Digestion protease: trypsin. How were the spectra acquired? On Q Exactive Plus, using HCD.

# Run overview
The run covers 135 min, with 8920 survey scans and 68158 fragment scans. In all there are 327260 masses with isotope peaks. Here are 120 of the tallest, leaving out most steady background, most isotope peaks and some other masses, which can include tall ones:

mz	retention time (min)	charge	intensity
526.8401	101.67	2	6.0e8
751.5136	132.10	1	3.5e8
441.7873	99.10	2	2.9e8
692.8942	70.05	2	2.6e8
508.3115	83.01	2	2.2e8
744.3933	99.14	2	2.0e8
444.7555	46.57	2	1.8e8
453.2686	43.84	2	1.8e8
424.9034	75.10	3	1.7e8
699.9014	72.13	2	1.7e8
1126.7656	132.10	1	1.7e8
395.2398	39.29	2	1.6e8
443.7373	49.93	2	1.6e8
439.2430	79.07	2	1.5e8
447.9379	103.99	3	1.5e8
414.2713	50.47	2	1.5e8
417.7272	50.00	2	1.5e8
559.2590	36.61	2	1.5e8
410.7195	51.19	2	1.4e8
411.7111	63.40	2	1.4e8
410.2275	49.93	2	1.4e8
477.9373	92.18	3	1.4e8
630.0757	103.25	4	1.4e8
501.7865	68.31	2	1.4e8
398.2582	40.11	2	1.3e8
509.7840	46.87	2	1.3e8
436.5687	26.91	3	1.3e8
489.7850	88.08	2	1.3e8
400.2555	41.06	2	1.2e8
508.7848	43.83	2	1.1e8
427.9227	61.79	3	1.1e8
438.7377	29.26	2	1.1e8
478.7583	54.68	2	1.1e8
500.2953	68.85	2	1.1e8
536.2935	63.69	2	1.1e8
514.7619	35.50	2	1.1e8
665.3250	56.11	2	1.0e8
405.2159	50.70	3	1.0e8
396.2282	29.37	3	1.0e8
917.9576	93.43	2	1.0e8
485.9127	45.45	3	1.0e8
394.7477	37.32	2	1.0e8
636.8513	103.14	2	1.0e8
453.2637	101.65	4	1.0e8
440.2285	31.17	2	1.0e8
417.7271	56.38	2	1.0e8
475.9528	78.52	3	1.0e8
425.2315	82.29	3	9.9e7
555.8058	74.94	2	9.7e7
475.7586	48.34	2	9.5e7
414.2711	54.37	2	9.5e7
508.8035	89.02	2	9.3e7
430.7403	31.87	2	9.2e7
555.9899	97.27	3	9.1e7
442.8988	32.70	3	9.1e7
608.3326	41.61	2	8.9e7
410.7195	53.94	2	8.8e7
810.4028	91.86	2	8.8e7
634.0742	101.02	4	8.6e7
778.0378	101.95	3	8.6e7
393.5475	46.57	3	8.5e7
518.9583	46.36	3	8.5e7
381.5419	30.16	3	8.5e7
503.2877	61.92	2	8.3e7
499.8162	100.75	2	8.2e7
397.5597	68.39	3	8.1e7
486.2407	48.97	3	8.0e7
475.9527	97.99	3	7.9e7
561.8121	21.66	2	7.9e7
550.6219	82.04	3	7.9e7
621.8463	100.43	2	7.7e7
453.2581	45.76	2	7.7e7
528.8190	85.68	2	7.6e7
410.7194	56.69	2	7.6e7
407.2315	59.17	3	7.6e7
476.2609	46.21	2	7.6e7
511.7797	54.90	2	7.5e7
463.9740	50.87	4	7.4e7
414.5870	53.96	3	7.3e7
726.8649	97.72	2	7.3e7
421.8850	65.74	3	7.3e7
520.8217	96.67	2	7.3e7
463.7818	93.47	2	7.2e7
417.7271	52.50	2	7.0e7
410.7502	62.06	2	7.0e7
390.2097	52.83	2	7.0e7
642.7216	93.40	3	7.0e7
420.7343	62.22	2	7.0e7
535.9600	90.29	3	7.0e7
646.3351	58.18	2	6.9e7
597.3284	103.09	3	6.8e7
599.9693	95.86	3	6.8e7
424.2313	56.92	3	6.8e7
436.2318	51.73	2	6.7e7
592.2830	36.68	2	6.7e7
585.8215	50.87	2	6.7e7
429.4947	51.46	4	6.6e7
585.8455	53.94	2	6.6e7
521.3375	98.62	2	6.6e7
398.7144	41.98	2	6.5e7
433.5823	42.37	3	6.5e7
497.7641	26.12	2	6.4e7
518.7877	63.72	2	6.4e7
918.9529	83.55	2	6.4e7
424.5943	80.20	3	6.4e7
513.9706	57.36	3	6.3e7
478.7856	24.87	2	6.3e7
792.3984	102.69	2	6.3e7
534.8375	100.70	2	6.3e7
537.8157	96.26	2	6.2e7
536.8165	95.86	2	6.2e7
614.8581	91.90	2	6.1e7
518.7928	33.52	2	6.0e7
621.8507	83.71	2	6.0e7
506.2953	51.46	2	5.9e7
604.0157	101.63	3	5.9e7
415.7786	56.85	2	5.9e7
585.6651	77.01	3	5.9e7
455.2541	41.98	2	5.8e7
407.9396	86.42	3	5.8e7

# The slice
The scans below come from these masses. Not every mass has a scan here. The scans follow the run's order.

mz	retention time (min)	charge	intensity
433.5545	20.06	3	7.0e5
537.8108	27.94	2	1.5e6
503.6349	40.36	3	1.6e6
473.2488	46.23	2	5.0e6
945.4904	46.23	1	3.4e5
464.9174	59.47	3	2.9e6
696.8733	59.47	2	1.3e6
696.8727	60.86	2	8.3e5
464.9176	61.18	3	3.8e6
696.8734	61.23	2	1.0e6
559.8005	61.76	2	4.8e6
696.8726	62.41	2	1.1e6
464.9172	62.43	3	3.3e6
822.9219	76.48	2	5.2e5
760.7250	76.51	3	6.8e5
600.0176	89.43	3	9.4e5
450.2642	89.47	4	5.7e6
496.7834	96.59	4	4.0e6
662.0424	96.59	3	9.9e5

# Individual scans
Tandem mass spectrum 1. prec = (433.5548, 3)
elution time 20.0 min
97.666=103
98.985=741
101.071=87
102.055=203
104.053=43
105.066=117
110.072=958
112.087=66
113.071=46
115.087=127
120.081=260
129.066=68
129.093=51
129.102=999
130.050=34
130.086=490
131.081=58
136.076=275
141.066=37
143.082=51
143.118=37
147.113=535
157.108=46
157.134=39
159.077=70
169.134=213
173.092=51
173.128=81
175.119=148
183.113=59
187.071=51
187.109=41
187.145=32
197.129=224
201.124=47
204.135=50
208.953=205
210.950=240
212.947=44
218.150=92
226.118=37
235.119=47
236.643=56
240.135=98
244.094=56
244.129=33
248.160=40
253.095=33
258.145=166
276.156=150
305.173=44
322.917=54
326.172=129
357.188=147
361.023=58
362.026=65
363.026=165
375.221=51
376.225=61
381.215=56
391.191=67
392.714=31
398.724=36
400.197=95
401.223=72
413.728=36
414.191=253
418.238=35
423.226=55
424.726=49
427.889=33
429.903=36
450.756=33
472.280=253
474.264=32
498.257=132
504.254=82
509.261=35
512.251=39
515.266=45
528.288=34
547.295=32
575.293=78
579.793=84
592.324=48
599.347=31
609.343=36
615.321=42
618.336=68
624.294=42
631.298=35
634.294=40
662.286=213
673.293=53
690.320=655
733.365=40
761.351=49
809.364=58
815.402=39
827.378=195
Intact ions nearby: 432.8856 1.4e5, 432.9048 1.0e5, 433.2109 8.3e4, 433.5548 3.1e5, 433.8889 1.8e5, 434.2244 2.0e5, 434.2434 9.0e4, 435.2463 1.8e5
What it could be:
1. RAEFAN[Deamidated]HPVEK (confidence 0.99)
Explained peaks:
102.055,E immonium
110.072,H immonium
112.087,R-NH3 immonium
120.081,F immonium
129.102,y1-H2O+
130.086,y1-NH3+
147.113,y1+
236.643,y4++
258.145,y2-H2O+
276.156,y2+
305.173,y5++
326.172,internal PVE
357.188,b3+
375.221,y3+
414.191,b7++
472.280,y4+
504.254,b4+
512.251,b9++
547.295,a5+
575.293,b5+
609.343,y5+
673.293,b6-NH3+
690.320,b6+
809.364,b7-H2O+
827.378,b7+

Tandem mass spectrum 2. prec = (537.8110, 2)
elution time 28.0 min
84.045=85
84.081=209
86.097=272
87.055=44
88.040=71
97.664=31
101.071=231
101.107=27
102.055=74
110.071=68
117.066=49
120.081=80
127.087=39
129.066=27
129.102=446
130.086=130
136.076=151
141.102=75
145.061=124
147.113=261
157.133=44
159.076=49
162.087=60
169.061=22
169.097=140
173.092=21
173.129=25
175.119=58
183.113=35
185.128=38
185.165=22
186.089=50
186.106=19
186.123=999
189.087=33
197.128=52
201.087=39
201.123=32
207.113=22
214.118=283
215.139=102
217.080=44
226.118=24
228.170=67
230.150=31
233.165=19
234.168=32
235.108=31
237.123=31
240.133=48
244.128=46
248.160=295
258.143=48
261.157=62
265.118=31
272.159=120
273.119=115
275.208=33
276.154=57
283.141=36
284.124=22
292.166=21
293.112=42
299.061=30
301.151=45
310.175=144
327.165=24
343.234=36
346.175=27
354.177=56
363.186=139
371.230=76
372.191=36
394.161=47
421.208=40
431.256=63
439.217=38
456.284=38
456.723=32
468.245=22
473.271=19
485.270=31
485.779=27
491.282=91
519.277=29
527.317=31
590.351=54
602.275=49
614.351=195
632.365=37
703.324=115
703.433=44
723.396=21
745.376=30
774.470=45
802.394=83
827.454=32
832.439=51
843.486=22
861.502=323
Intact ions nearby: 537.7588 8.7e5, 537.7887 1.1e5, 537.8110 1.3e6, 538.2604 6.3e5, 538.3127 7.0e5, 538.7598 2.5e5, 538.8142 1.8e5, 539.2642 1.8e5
What it could be:
1. NVSALVKDTK (confidence 0.99)
Explained peaks:
84.081,K-NH3 immonium
86.097,L/I immonium
87.055,a1+
88.040,D immonium
101.107,K immonium
129.102,y1-H2O+
130.086,y1-NH3+
147.113,y1+
157.133,internal AL-CO
159.076,internal SA
185.128,internal AL
186.123,a2+
189.087,internal DT-CO
214.118,b2+
217.080,internal DT
228.170,internal VK
230.150,y2-H2O+
240.133,internal VSA-H2O
244.128,internal KD
248.160,y2+
258.143,internal VSA
272.159,internal SAL
283.141,b3-H2O+
284.124,b3-NH3+
301.151,b3+
354.177,b4-H2O+
363.186,y3+
371.230,internal VSAL
372.191,b4+
431.256,y8++
456.284,internal LVKD
468.245,b5-NH3+
473.271,y4-H2O+
485.270,b5+
491.282,y4+
590.351,y5+
703.433,y6+
774.470,y7+
827.454,b8+
843.486,y8-H2O+
861.502,y8+

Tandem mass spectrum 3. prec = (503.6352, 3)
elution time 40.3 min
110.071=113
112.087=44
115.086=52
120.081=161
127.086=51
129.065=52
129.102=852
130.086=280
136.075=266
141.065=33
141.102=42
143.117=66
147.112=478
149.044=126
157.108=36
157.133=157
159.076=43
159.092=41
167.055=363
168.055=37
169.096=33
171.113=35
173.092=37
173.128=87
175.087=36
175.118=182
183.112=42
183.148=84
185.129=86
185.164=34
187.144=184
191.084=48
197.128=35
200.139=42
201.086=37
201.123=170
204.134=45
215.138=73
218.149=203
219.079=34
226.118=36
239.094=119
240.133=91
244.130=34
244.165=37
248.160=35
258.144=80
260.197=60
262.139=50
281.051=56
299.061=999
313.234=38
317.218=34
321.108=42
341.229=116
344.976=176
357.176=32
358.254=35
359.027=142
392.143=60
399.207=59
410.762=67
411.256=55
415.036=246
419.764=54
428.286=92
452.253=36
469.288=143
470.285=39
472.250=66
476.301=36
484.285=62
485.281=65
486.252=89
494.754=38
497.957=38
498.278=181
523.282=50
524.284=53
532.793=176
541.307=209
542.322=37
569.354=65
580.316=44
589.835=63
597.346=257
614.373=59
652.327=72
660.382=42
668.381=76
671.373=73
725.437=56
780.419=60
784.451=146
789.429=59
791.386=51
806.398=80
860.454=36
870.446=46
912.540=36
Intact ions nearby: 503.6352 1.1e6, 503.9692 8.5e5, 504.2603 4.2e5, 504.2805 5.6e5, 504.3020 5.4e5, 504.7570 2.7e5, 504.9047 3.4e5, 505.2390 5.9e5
What it could be:
1. RAIQQKLENPIAK (confidence 0.99)
Explained peaks:
112.087,R-NH3 immonium
129.102,y1-H2O+
130.086,y1-NH3+
147.112,y1+
200.139,y2-H2O+
201.123,y2-NH3+
218.149,y2+
313.234,a3+
341.229,b3+
357.176,internal LEN
410.762,b7-H2O++
411.256,y4-NH3+
419.764,b7++
428.286,y4+
452.253,b4-NH3+
469.288,b4+
484.285,b8++
497.957,prec-NH3+++
532.793,b9-NH3++
541.307,b9++
542.322,y5+
569.354,a5+
580.316,b5-NH3+
589.835,b10++
597.346,b5+
668.381,y12-NH3++
671.373,y6+
725.437,b6+
784.451,y7+
912.540,y8+

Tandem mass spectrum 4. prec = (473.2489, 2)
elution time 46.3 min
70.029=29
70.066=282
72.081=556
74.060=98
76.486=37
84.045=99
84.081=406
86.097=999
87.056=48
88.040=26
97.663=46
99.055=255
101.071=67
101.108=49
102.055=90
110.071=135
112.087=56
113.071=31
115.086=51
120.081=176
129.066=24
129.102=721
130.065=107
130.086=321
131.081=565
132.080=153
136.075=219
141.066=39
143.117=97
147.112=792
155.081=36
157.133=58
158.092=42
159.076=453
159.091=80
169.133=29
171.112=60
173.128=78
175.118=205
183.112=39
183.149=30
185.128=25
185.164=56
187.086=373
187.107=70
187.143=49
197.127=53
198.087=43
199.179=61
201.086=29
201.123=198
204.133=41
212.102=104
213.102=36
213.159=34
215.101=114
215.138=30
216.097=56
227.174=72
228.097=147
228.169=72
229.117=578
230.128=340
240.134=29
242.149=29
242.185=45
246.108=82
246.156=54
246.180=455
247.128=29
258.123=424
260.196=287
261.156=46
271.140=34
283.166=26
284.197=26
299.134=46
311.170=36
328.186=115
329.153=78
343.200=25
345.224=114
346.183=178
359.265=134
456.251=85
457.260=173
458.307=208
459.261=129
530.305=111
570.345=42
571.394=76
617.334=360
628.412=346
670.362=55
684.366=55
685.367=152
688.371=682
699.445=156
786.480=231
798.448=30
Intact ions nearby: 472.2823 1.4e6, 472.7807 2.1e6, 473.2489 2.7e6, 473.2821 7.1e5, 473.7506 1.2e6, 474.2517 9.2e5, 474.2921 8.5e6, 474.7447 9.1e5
What it could be:
1. AWASAIGGGR (confidence 0.95)
Explained peaks:
86.097,L/I immonium
112.087,R-NH3 immonium
158.092,y1-NH3+
159.091,W immonium
175.118,y1+
230.128,a2+
242.149,internal AIG
258.123,b2+
329.153,y4-NH3+
346.183,y4+
459.261,y5+
530.305,y6+
617.334,y7+
670.362,y8-H2O+
688.371,y8+

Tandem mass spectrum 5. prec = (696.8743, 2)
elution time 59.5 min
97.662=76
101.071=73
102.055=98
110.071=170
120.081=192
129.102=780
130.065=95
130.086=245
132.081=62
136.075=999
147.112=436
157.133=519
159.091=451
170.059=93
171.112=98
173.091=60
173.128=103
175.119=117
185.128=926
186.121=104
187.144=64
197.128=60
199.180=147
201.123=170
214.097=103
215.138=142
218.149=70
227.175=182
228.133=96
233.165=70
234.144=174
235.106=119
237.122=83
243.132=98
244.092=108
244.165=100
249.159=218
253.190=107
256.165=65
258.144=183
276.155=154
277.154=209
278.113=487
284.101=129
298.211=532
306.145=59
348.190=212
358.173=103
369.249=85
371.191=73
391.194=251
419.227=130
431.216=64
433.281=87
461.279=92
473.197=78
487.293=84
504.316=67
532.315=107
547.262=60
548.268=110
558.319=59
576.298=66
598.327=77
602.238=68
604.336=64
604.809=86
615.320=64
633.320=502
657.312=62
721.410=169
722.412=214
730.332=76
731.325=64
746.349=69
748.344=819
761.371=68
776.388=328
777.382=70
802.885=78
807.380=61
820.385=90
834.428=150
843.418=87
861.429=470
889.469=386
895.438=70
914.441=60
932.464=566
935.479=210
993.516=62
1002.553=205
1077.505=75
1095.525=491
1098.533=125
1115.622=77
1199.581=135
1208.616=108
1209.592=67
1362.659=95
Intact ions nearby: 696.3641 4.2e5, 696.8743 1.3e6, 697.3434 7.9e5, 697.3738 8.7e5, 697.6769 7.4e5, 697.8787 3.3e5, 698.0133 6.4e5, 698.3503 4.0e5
What it could be:
1. ALLYAIN[Deamidated]GGKDEK (confidence 0.99)
Explained peaks:
102.055,E immonium
129.102,y1-H2O+
130.086,y1-NH3+
136.075,Y immonium
147.112,y1+
157.133,a2+
185.128,b2+
186.121,internal GK
199.180,internal LL-CO
227.175,internal LL
235.106,internal YA
249.159,internal LY-CO
258.144,y2-H2O+
276.155,y2+
277.154,internal LY
298.211,b3+
348.190,internal LYA
358.173,internal N[Deamidated]GGK
431.216,y8++
433.281,a4+
461.279,b4+
504.316,a5+
532.315,b5+
548.268,y10++
576.298,y5+
604.809,y11++
633.320,y6+
730.332,y7-H2O+
731.325,y7-NH3+
748.344,y7+
843.418,y8-H2O+
861.429,y8+
932.464,y9+
1002.553,b10+
1095.525,y10+
1208.616,y11+

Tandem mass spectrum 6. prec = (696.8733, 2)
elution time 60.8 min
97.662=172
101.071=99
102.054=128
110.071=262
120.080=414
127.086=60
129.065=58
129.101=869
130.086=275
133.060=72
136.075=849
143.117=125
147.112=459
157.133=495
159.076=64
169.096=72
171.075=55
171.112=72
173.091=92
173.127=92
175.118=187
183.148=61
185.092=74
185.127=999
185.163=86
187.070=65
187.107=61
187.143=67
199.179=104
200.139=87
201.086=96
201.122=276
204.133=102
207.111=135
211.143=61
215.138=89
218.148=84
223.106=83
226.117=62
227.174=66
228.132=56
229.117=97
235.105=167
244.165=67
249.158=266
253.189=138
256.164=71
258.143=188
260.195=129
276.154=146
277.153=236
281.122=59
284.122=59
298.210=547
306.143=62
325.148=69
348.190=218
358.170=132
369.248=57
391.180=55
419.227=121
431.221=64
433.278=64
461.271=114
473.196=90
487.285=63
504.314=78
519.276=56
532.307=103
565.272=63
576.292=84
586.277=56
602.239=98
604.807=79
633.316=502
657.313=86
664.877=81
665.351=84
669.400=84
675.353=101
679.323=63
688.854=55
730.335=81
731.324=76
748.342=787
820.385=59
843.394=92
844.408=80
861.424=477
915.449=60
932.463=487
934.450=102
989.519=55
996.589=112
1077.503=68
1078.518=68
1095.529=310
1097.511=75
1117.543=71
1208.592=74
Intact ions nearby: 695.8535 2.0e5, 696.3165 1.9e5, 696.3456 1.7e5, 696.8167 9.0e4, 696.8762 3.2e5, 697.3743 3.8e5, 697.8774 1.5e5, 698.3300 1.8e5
The same precursor as scan 5. Recurring here: scan 5's y5+, y6+, y7+, y8+, y8++, y9+, y10+ and y11++.
What it could be:
1. ALLYAIN[Deamidated]GGKDEK (confidence 0.99)
Explained peaks:
102.054,E immonium
129.101,y1-H2O+
130.086,y1-NH3+
136.075,Y immonium
147.112,y1+
157.133,a2+
185.127,b2+
199.179,internal LL-CO
201.122,internal IN[Deamidated]-CO
207.111,internal YA-CO
227.174,internal LL
229.117,internal IN[Deamidated]
235.105,internal YA
249.158,internal LY-CO
258.143,y2-H2O+
276.154,y2+
277.153,internal LY
298.210,b3+
348.190,internal LYA
358.170,internal N[Deamidated]GGK
391.180,y3+
431.221,y8++
433.278,a4+
461.271,b4+
504.314,a5+
519.276,y4+
532.307,b5+
576.292,y5+
604.807,y11++
633.316,y6+
730.335,y7-H2O+
731.324,y7-NH3+
748.342,y7+
844.408,y8-NH3+
861.424,y8+
932.463,y9+
1077.503,y10-H2O+
1095.529,y10+

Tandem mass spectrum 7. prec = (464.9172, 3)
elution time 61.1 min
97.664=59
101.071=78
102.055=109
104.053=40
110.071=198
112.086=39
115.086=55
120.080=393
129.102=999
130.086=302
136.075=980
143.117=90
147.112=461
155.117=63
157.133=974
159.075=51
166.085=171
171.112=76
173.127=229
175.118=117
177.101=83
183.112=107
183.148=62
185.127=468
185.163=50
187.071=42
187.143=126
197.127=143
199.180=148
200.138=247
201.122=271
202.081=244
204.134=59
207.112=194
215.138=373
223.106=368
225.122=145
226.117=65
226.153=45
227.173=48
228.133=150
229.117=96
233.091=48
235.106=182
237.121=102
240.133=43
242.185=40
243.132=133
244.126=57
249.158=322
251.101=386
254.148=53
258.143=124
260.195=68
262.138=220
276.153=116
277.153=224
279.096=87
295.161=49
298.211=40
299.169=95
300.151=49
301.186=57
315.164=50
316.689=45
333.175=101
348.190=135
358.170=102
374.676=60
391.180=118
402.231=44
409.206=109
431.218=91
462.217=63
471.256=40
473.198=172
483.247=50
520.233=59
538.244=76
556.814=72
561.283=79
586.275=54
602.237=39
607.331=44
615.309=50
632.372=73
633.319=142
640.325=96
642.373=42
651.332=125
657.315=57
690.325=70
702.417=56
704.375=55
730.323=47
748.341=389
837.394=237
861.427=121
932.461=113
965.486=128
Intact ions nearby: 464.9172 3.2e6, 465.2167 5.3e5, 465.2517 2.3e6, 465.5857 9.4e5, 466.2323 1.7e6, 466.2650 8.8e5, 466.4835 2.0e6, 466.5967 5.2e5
The same neutral mass as scan 6, in a different charge state and at about the same time. The peaks in common include scan 6's y1+, y2+, y3+, y6+, y7+, y8+, y8++ and y9+.
What it could be:
1. ALLYAIN[Deamidated]GGKDEK (confidence 0.99)
Explained peaks:
102.055,E immonium
129.102,y1-H2O+
130.086,y1-NH3+
136.075,Y immonium
147.112,y1+
157.133,a2+
185.127,b2+
258.143,y2-H2O+
276.153,y2+
298.211,b3+
300.151,internal AIN[Deamidated]
348.190,internal LYA
358.170,internal N[Deamidated]GGK
374.676,y7++
391.180,y3+
431.218,y8++
615.309,y6-H2O+
633.319,y6+
730.323,y7-H2O+
748.341,y7+
861.427,y8+
932.461,y9+

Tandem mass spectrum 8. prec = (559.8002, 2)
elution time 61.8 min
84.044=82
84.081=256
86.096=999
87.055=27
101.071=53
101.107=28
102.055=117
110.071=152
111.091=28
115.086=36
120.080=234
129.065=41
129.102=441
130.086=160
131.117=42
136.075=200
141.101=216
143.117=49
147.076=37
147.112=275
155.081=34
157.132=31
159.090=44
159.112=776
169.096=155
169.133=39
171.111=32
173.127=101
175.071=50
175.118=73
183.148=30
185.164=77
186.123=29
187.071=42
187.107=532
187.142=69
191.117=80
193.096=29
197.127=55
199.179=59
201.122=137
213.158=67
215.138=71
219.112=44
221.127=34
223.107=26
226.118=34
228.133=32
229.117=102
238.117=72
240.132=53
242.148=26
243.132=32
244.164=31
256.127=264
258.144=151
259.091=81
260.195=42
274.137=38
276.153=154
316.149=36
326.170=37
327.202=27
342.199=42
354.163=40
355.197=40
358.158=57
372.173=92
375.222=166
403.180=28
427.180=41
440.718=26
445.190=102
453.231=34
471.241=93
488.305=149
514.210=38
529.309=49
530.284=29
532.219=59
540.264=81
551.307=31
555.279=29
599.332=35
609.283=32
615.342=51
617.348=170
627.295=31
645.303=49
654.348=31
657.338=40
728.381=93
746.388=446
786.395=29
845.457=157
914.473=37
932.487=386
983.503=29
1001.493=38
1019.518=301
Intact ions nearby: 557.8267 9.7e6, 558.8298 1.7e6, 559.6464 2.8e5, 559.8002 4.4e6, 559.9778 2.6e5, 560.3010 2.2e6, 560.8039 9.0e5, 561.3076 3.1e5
What it could be:
1. VSSVEELVEK (confidence 0.99)
Explained peaks:
84.044,E-H2O immonium
84.081,K-NH3 immonium
86.096,L/I immonium
101.107,K immonium
102.055,E immonium
129.102,y1-H2O+
130.086,y1-NH3+
147.076,internal SS-CO
147.112,y1+
159.112,a2+
169.096,b2-H2O+
175.071,internal SS
185.164,internal LV-CO
187.107,b2+
201.122,internal VE-CO
213.158,internal LV
215.138,internal EL-CO
229.117,internal VE
243.132,internal EL
256.127,b3-H2O+
258.144,y2-H2O+
259.091,internal EE
274.137,b3+
276.153,y2+
316.149,internal SVE
342.199,internal ELV
354.163,internal EEL-H2O
355.197,b4-H2O+
358.158,internal VEE
372.173,internal EEL
375.222,y3+
403.180,internal SSVE
445.190,internal SVEE
471.241,internal VEEL
488.305,y4+
599.332,y5-H2O+
617.348,y5+
728.381,y6-H2O+
746.388,y6+
845.457,y7+
914.473,y8-H2O+
932.487,y8+
1019.518,y9+

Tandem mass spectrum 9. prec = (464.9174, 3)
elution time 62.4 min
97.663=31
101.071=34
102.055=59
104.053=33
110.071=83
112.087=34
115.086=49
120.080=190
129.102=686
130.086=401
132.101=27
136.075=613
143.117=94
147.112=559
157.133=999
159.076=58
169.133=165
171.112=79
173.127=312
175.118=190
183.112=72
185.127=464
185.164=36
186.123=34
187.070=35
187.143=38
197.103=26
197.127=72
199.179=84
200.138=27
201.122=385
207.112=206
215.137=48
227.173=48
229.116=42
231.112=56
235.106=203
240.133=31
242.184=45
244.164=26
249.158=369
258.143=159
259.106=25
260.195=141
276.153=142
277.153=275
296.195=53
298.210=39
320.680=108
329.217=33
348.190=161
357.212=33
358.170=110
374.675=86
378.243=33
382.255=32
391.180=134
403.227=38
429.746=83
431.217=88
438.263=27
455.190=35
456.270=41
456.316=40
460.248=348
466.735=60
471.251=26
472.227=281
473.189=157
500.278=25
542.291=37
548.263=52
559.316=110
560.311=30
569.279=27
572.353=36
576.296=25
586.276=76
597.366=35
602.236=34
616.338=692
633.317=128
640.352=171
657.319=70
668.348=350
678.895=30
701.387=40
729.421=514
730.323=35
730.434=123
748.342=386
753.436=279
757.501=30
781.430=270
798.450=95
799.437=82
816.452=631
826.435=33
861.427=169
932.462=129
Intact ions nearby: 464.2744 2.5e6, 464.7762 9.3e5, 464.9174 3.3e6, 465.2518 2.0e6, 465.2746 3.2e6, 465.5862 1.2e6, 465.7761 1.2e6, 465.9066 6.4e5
Same precursor as scan 7. Recurring here: scan 7's y2+, y3+, y6+, y7+, y7++, y8+, y8++ and y9+.
What it could be:
1. ALLYAIN[Deamidated]GGKDEK (confidence 0.99)
Explained peaks:
102.055,E immonium
129.102,y1-H2O+
130.086,y1-NH3+
136.075,Y immonium
147.112,y1+
157.133,a2+
185.127,b2+
258.143,y2-H2O+
276.153,y2+
298.210,b3+
348.190,internal LYA
358.170,internal N[Deamidated]GGK
374.675,y7++
391.180,y3+
431.217,y8++
466.735,y9++
548.263,y10++
576.296,y5+
633.317,y6+
748.342,y7+
799.437,b8-H2O+
861.427,y8+
932.462,y9+

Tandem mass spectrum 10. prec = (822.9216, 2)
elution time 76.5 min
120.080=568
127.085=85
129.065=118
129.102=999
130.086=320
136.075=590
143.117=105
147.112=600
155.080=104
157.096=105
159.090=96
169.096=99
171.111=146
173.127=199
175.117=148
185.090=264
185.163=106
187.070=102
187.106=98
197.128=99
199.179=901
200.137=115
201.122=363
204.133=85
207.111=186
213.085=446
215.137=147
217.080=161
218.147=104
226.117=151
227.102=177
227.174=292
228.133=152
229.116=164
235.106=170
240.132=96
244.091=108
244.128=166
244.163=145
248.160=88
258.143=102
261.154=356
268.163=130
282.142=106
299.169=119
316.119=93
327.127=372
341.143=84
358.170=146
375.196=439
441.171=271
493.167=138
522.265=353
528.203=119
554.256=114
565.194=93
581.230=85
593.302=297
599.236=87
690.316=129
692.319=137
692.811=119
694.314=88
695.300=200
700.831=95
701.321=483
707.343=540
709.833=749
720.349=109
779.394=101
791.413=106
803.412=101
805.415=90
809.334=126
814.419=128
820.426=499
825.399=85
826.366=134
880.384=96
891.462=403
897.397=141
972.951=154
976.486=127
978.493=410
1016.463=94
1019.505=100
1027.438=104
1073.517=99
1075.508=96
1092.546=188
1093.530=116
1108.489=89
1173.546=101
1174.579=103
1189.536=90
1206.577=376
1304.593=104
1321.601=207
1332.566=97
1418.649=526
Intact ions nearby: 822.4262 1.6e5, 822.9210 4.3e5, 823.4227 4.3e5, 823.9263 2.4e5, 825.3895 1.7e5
What it could be:
1. IIPDNNSALNAFNNK (confidence 0.99)
Explained peaks:
120.080,F immonium
129.102,y1-H2O+
130.086,y1-NH3+
147.112,y1+
185.090,internal PD-CO
199.179,a2+
200.137,internal LN-CO
213.085,internal PD
227.174,b2+
228.133,internal LN
244.128,y2-NH3+
261.154,y2+
299.169,internal ALN
327.127,internal PDN
358.170,y3-NH3+
375.196,y3+
441.171,internal PDNN
522.265,y4+
528.203,internal PDNNS
593.302,y5+
599.236,internal PDNNSA
690.316,y6-NH3+
700.831,y13-H2O++
701.321,y13-NH3++
707.343,y6+
709.833,y13++
820.426,y7+
825.399,b8+
891.462,y8+
978.493,y9+
1075.508,y10-NH3+
1092.546,y10+
1206.577,y11+
1321.601,y12+
1418.649,y13+

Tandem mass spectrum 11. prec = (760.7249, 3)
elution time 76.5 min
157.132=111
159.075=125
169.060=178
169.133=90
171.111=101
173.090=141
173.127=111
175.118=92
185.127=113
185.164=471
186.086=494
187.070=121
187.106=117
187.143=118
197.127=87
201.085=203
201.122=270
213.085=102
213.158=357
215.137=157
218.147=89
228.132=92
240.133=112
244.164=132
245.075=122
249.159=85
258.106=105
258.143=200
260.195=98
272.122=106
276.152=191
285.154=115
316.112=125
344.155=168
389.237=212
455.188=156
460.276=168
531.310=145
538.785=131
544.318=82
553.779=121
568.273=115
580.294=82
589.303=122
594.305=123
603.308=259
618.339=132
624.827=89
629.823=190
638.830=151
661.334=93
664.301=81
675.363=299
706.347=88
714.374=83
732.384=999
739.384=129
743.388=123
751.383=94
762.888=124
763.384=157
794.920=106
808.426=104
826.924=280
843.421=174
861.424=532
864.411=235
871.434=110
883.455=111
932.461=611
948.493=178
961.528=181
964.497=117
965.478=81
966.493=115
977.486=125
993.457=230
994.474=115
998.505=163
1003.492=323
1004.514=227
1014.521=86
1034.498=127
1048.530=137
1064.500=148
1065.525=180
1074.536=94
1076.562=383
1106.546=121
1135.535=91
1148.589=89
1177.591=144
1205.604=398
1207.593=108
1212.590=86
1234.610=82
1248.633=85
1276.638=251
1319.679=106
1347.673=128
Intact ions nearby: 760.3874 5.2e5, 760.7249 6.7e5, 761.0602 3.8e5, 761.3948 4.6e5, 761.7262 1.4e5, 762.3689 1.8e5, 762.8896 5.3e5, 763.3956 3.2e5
What it could be:
1. VLTVRGTSFDEAAAEGGSAAIEK picked at isotope +1 (confidence 0.99)
Explained peaks:
157.132,internal AI-CO
159.075,internal GT
169.060,internal EG-H2O
173.090,internal EA-CO
173.127,internal TV-CO
185.127,internal AI
185.164,a2+
187.070,internal EG
187.143,internal LT-CO
197.127,internal LT-H2O
201.085,internal EA
201.122,internal TV
213.158,b2+
215.137,internal LT
245.075,internal DE
258.106,internal AEG
258.143,y2-H2O+
272.122,internal EAA
276.152,y2+
316.112,internal DEA
389.237,y3+
460.276,y4+
531.310,y5+
538.785,b10++
594.305,b11-H2O++
603.308,b11++
618.339,y6+
629.823,b12-H2O++
638.830,b12++
675.363,y7+
714.374,y8-H2O+
732.384,y8+
843.421,y9-H2O+
861.424,y9+
932.461,y10+
961.528,b9+
1003.492,y11+
1074.536,y12+
1076.562,b10+
1205.604,b11+
1276.638,b12+
1319.679,a13+
1347.673,b13+

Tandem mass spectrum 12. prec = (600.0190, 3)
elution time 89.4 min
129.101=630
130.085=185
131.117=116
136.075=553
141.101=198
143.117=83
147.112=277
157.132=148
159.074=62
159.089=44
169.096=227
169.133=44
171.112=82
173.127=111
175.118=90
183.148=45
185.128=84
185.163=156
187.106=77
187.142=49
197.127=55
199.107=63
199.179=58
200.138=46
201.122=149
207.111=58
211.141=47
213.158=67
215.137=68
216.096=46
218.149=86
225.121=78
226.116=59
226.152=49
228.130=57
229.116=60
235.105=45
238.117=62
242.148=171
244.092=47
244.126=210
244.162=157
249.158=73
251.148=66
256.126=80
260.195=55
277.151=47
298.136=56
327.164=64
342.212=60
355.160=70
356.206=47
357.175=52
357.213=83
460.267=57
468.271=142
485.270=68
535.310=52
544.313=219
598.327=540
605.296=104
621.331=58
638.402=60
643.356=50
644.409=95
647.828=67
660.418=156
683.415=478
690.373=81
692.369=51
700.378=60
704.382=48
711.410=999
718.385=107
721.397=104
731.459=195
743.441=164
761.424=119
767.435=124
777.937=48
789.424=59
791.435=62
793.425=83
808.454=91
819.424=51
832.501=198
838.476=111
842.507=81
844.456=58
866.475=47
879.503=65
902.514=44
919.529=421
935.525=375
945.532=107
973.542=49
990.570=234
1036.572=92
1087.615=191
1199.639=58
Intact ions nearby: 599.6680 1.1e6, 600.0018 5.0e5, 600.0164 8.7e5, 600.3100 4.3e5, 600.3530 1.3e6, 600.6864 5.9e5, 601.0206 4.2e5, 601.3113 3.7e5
What it could be:
1. AREALGLPASTAFRLPK (confidence 0.90)
Explained peaks:
129.101,y1-H2O+
130.085,y1-NH3+
147.112,y1+
226.152,y2-H2O+
238.117,internal PAS-H2O
242.148,internal ALG
244.162,y2+
256.126,internal PAS
356.206,b7++
357.175,internal PAST
460.267,y8++
535.310,y10-H2O++
544.313,y10++
598.327,b6+
643.356,b13++
660.418,y5+
683.415,a7+
711.410,b7+
721.397,b14++
731.459,y6+
777.937,b15++
791.435,b8-NH3+
808.454,b8+
832.501,y7+
879.503,b9+
902.514,y8-NH3+
919.529,y8+
973.542,y9-NH3+
990.570,y9+
1087.615,y10+

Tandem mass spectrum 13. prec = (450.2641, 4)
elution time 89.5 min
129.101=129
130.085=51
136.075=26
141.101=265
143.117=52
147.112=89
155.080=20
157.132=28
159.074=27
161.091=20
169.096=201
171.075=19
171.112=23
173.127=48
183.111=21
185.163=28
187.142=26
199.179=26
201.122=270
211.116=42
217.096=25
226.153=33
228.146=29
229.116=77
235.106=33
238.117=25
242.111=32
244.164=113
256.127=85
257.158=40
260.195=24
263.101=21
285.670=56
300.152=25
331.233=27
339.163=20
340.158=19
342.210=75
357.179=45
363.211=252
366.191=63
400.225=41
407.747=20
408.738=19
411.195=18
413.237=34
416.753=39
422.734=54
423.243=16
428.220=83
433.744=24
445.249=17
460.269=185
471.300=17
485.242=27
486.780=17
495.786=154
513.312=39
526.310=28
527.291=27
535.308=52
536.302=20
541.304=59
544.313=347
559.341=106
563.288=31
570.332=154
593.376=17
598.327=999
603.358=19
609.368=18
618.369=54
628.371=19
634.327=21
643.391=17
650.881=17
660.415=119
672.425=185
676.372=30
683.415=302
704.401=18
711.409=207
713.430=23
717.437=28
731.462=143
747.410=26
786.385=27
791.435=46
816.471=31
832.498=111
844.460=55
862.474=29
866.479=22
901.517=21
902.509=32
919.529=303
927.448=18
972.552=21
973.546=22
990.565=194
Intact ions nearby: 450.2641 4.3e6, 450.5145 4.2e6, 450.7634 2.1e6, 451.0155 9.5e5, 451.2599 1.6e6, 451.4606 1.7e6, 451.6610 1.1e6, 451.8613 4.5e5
The same neutral mass as scan 12, at another charge and at about the same time. Shared peaks include scan 12's y1+, y2+, y5+, y7+, y8+, y8++, y9+ and y10++.
What it could be:
1. AREALGLPASTAFRLPK (confidence 0.99)
Explained peaks:
129.101,y1-H2O+
130.085,y1-NH3+
141.101,internal PA-CO
143.117,internal LG-CO
147.112,y1+
159.074,internal AS
169.096,internal PA
171.112,internal LG
211.116,b2-NH3+
226.153,y2-H2O+
228.146,b2+
238.117,internal PAS-H2O
244.164,y2+
256.127,internal PAS
340.158,b3-NH3+
363.211,y10+++
400.225,a4+
407.747,y7-H2O++
411.195,b4-NH3+
416.753,y7++
428.220,b4+
460.269,y8++
486.780,y9-H2O++
495.786,y9++
513.312,a5+
535.308,y10-H2O++
541.304,b5+
544.313,y10++
570.332,a6+
598.327,b6+
643.391,y5-NH3+
660.415,y5+
683.415,a7+
711.409,b7+
791.435,b8-NH3+
832.498,y7+
862.474,b9-NH3+
901.517,y8-H2O+
902.509,y8-NH3+
919.529,y8+
972.552,y9-H2O+
973.546,y9-NH3+
990.565,y9+

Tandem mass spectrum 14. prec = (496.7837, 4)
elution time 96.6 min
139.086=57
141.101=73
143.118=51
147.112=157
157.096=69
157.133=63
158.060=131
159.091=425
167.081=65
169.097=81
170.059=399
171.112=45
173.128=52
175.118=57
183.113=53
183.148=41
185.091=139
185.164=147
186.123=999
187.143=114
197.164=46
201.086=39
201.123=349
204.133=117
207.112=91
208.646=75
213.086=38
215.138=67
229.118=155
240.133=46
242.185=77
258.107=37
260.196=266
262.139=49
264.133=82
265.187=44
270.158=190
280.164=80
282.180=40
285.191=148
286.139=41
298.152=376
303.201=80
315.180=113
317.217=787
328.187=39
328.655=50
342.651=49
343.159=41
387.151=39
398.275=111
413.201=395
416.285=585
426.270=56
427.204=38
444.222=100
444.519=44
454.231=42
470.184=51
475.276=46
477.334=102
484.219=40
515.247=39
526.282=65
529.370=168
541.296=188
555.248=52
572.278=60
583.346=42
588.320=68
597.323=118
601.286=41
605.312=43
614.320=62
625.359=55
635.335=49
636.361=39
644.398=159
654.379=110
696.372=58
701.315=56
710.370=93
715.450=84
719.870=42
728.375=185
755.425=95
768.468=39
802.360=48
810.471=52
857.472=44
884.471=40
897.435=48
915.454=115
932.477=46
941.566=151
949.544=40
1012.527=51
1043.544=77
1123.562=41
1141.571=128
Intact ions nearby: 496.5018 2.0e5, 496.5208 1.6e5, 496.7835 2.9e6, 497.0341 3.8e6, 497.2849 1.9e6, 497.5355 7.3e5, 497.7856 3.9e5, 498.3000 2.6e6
What it could be:
1. WKEGAETLKPSLDLVGKI (confidence 0.99)
Explained peaks:
159.091,W immonium
208.646,y4++
242.185,y2-H2O+
258.107,internal EGA
260.196,y2+
265.187,y5++
285.191,internal VGK
298.152,b2-NH3+
315.180,b2+
317.217,y3+
328.187,internal DLV
342.651,b6-NH3++
387.151,internal EGAE
398.275,y4-H2O+
413.201,internal PSLD
416.285,y4+
426.270,internal LKPS
444.222,b3+
484.219,b4-NH3+
526.282,internal PSLDL
529.370,y5+
555.248,b5-NH3+
572.278,b5+
605.312,b11-H2O++
614.320,b11++
644.398,y6+
701.315,b6+
719.870,b13-NH3++
728.375,b13++
802.360,b7+
897.435,b8-H2O+
915.454,b8+
941.566,y9+
1043.544,b9+
1123.562,b10-NH3+

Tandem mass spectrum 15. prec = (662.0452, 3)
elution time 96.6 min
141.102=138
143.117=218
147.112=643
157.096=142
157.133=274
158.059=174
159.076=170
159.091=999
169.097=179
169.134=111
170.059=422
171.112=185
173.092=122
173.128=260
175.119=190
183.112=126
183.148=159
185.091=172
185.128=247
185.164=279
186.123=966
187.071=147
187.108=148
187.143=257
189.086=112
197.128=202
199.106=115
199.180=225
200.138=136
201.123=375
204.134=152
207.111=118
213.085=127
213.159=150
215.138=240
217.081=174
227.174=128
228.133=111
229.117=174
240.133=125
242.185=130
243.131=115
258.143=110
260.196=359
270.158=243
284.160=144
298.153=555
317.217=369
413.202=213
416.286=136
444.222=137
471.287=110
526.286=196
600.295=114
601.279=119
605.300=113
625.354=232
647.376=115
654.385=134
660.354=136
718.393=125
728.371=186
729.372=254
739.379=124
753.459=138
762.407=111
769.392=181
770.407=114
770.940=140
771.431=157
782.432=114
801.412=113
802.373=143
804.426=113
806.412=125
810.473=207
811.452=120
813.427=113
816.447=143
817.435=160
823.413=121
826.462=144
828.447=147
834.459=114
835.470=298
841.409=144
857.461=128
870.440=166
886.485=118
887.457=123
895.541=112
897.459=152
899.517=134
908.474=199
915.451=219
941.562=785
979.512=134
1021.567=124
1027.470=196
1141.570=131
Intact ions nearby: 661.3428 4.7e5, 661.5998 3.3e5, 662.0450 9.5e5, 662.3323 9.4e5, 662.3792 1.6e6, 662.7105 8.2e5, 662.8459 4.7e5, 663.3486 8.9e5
Same neutral mass as scan 14, in a different charge state and at about the same time. Shared peaks include that scan's b3+, b7+, b8+, b13++, y2+, y3+, y4+ and y9+.
What it could be:
1. WKEGAETLKPSLDLVGKI (confidence 0.99)
Explained peaks:
159.091,W immonium
242.185,y2-H2O+
260.196,y2+
298.153,b2-NH3+
317.217,y3+
413.202,internal PSLD
416.286,y4+
444.222,b3+
471.287,y9++
526.286,internal PSLDL
625.354,internal PSLDLV
728.371,b13++
770.940,y15++
802.373,b7+
826.462,y16-H2O++
834.459,b15++
835.470,y16++
887.457,a8+
899.517,y17++
915.451,b8+
941.562,y9+

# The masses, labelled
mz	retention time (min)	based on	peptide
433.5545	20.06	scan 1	RAEFAN[Deamidated]HPVEK
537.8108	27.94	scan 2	NVSALVKDTK
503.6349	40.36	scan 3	RAIQQKLENPIAK
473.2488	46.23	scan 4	AWASAIGGGR
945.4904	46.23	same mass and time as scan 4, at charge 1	AWASAIGGGR
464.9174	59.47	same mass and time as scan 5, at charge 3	ALLYAIN[Deamidated]GGKDEK
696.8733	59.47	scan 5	ALLYAIN[Deamidated]GGKDEK
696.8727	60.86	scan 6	ALLYAIN[Deamidated]GGKDEK
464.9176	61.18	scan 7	ALLYAIN[Deamidated]GGKDEK
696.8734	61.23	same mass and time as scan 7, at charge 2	ALLYAIN[Deamidated]GGKDEK
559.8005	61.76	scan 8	VSSVEELVEK
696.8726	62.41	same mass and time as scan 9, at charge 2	ALLYAIN[Deamidated]GGKDEK
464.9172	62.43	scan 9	ALLYAIN[Deamidated]GGKDEK
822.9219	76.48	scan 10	IIPDNNSALNAFNNK
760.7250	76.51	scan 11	VLTVRGTSFDEAAAEGGSAAIEK picked at isotope +1
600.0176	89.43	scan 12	AREALGLPASTAFRLPK
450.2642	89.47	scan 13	AREALGLPASTAFRLPK
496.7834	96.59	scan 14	WKEGAETLKPSLDLVGKI
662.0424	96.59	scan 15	WKEGAETLKPSLDLVGKI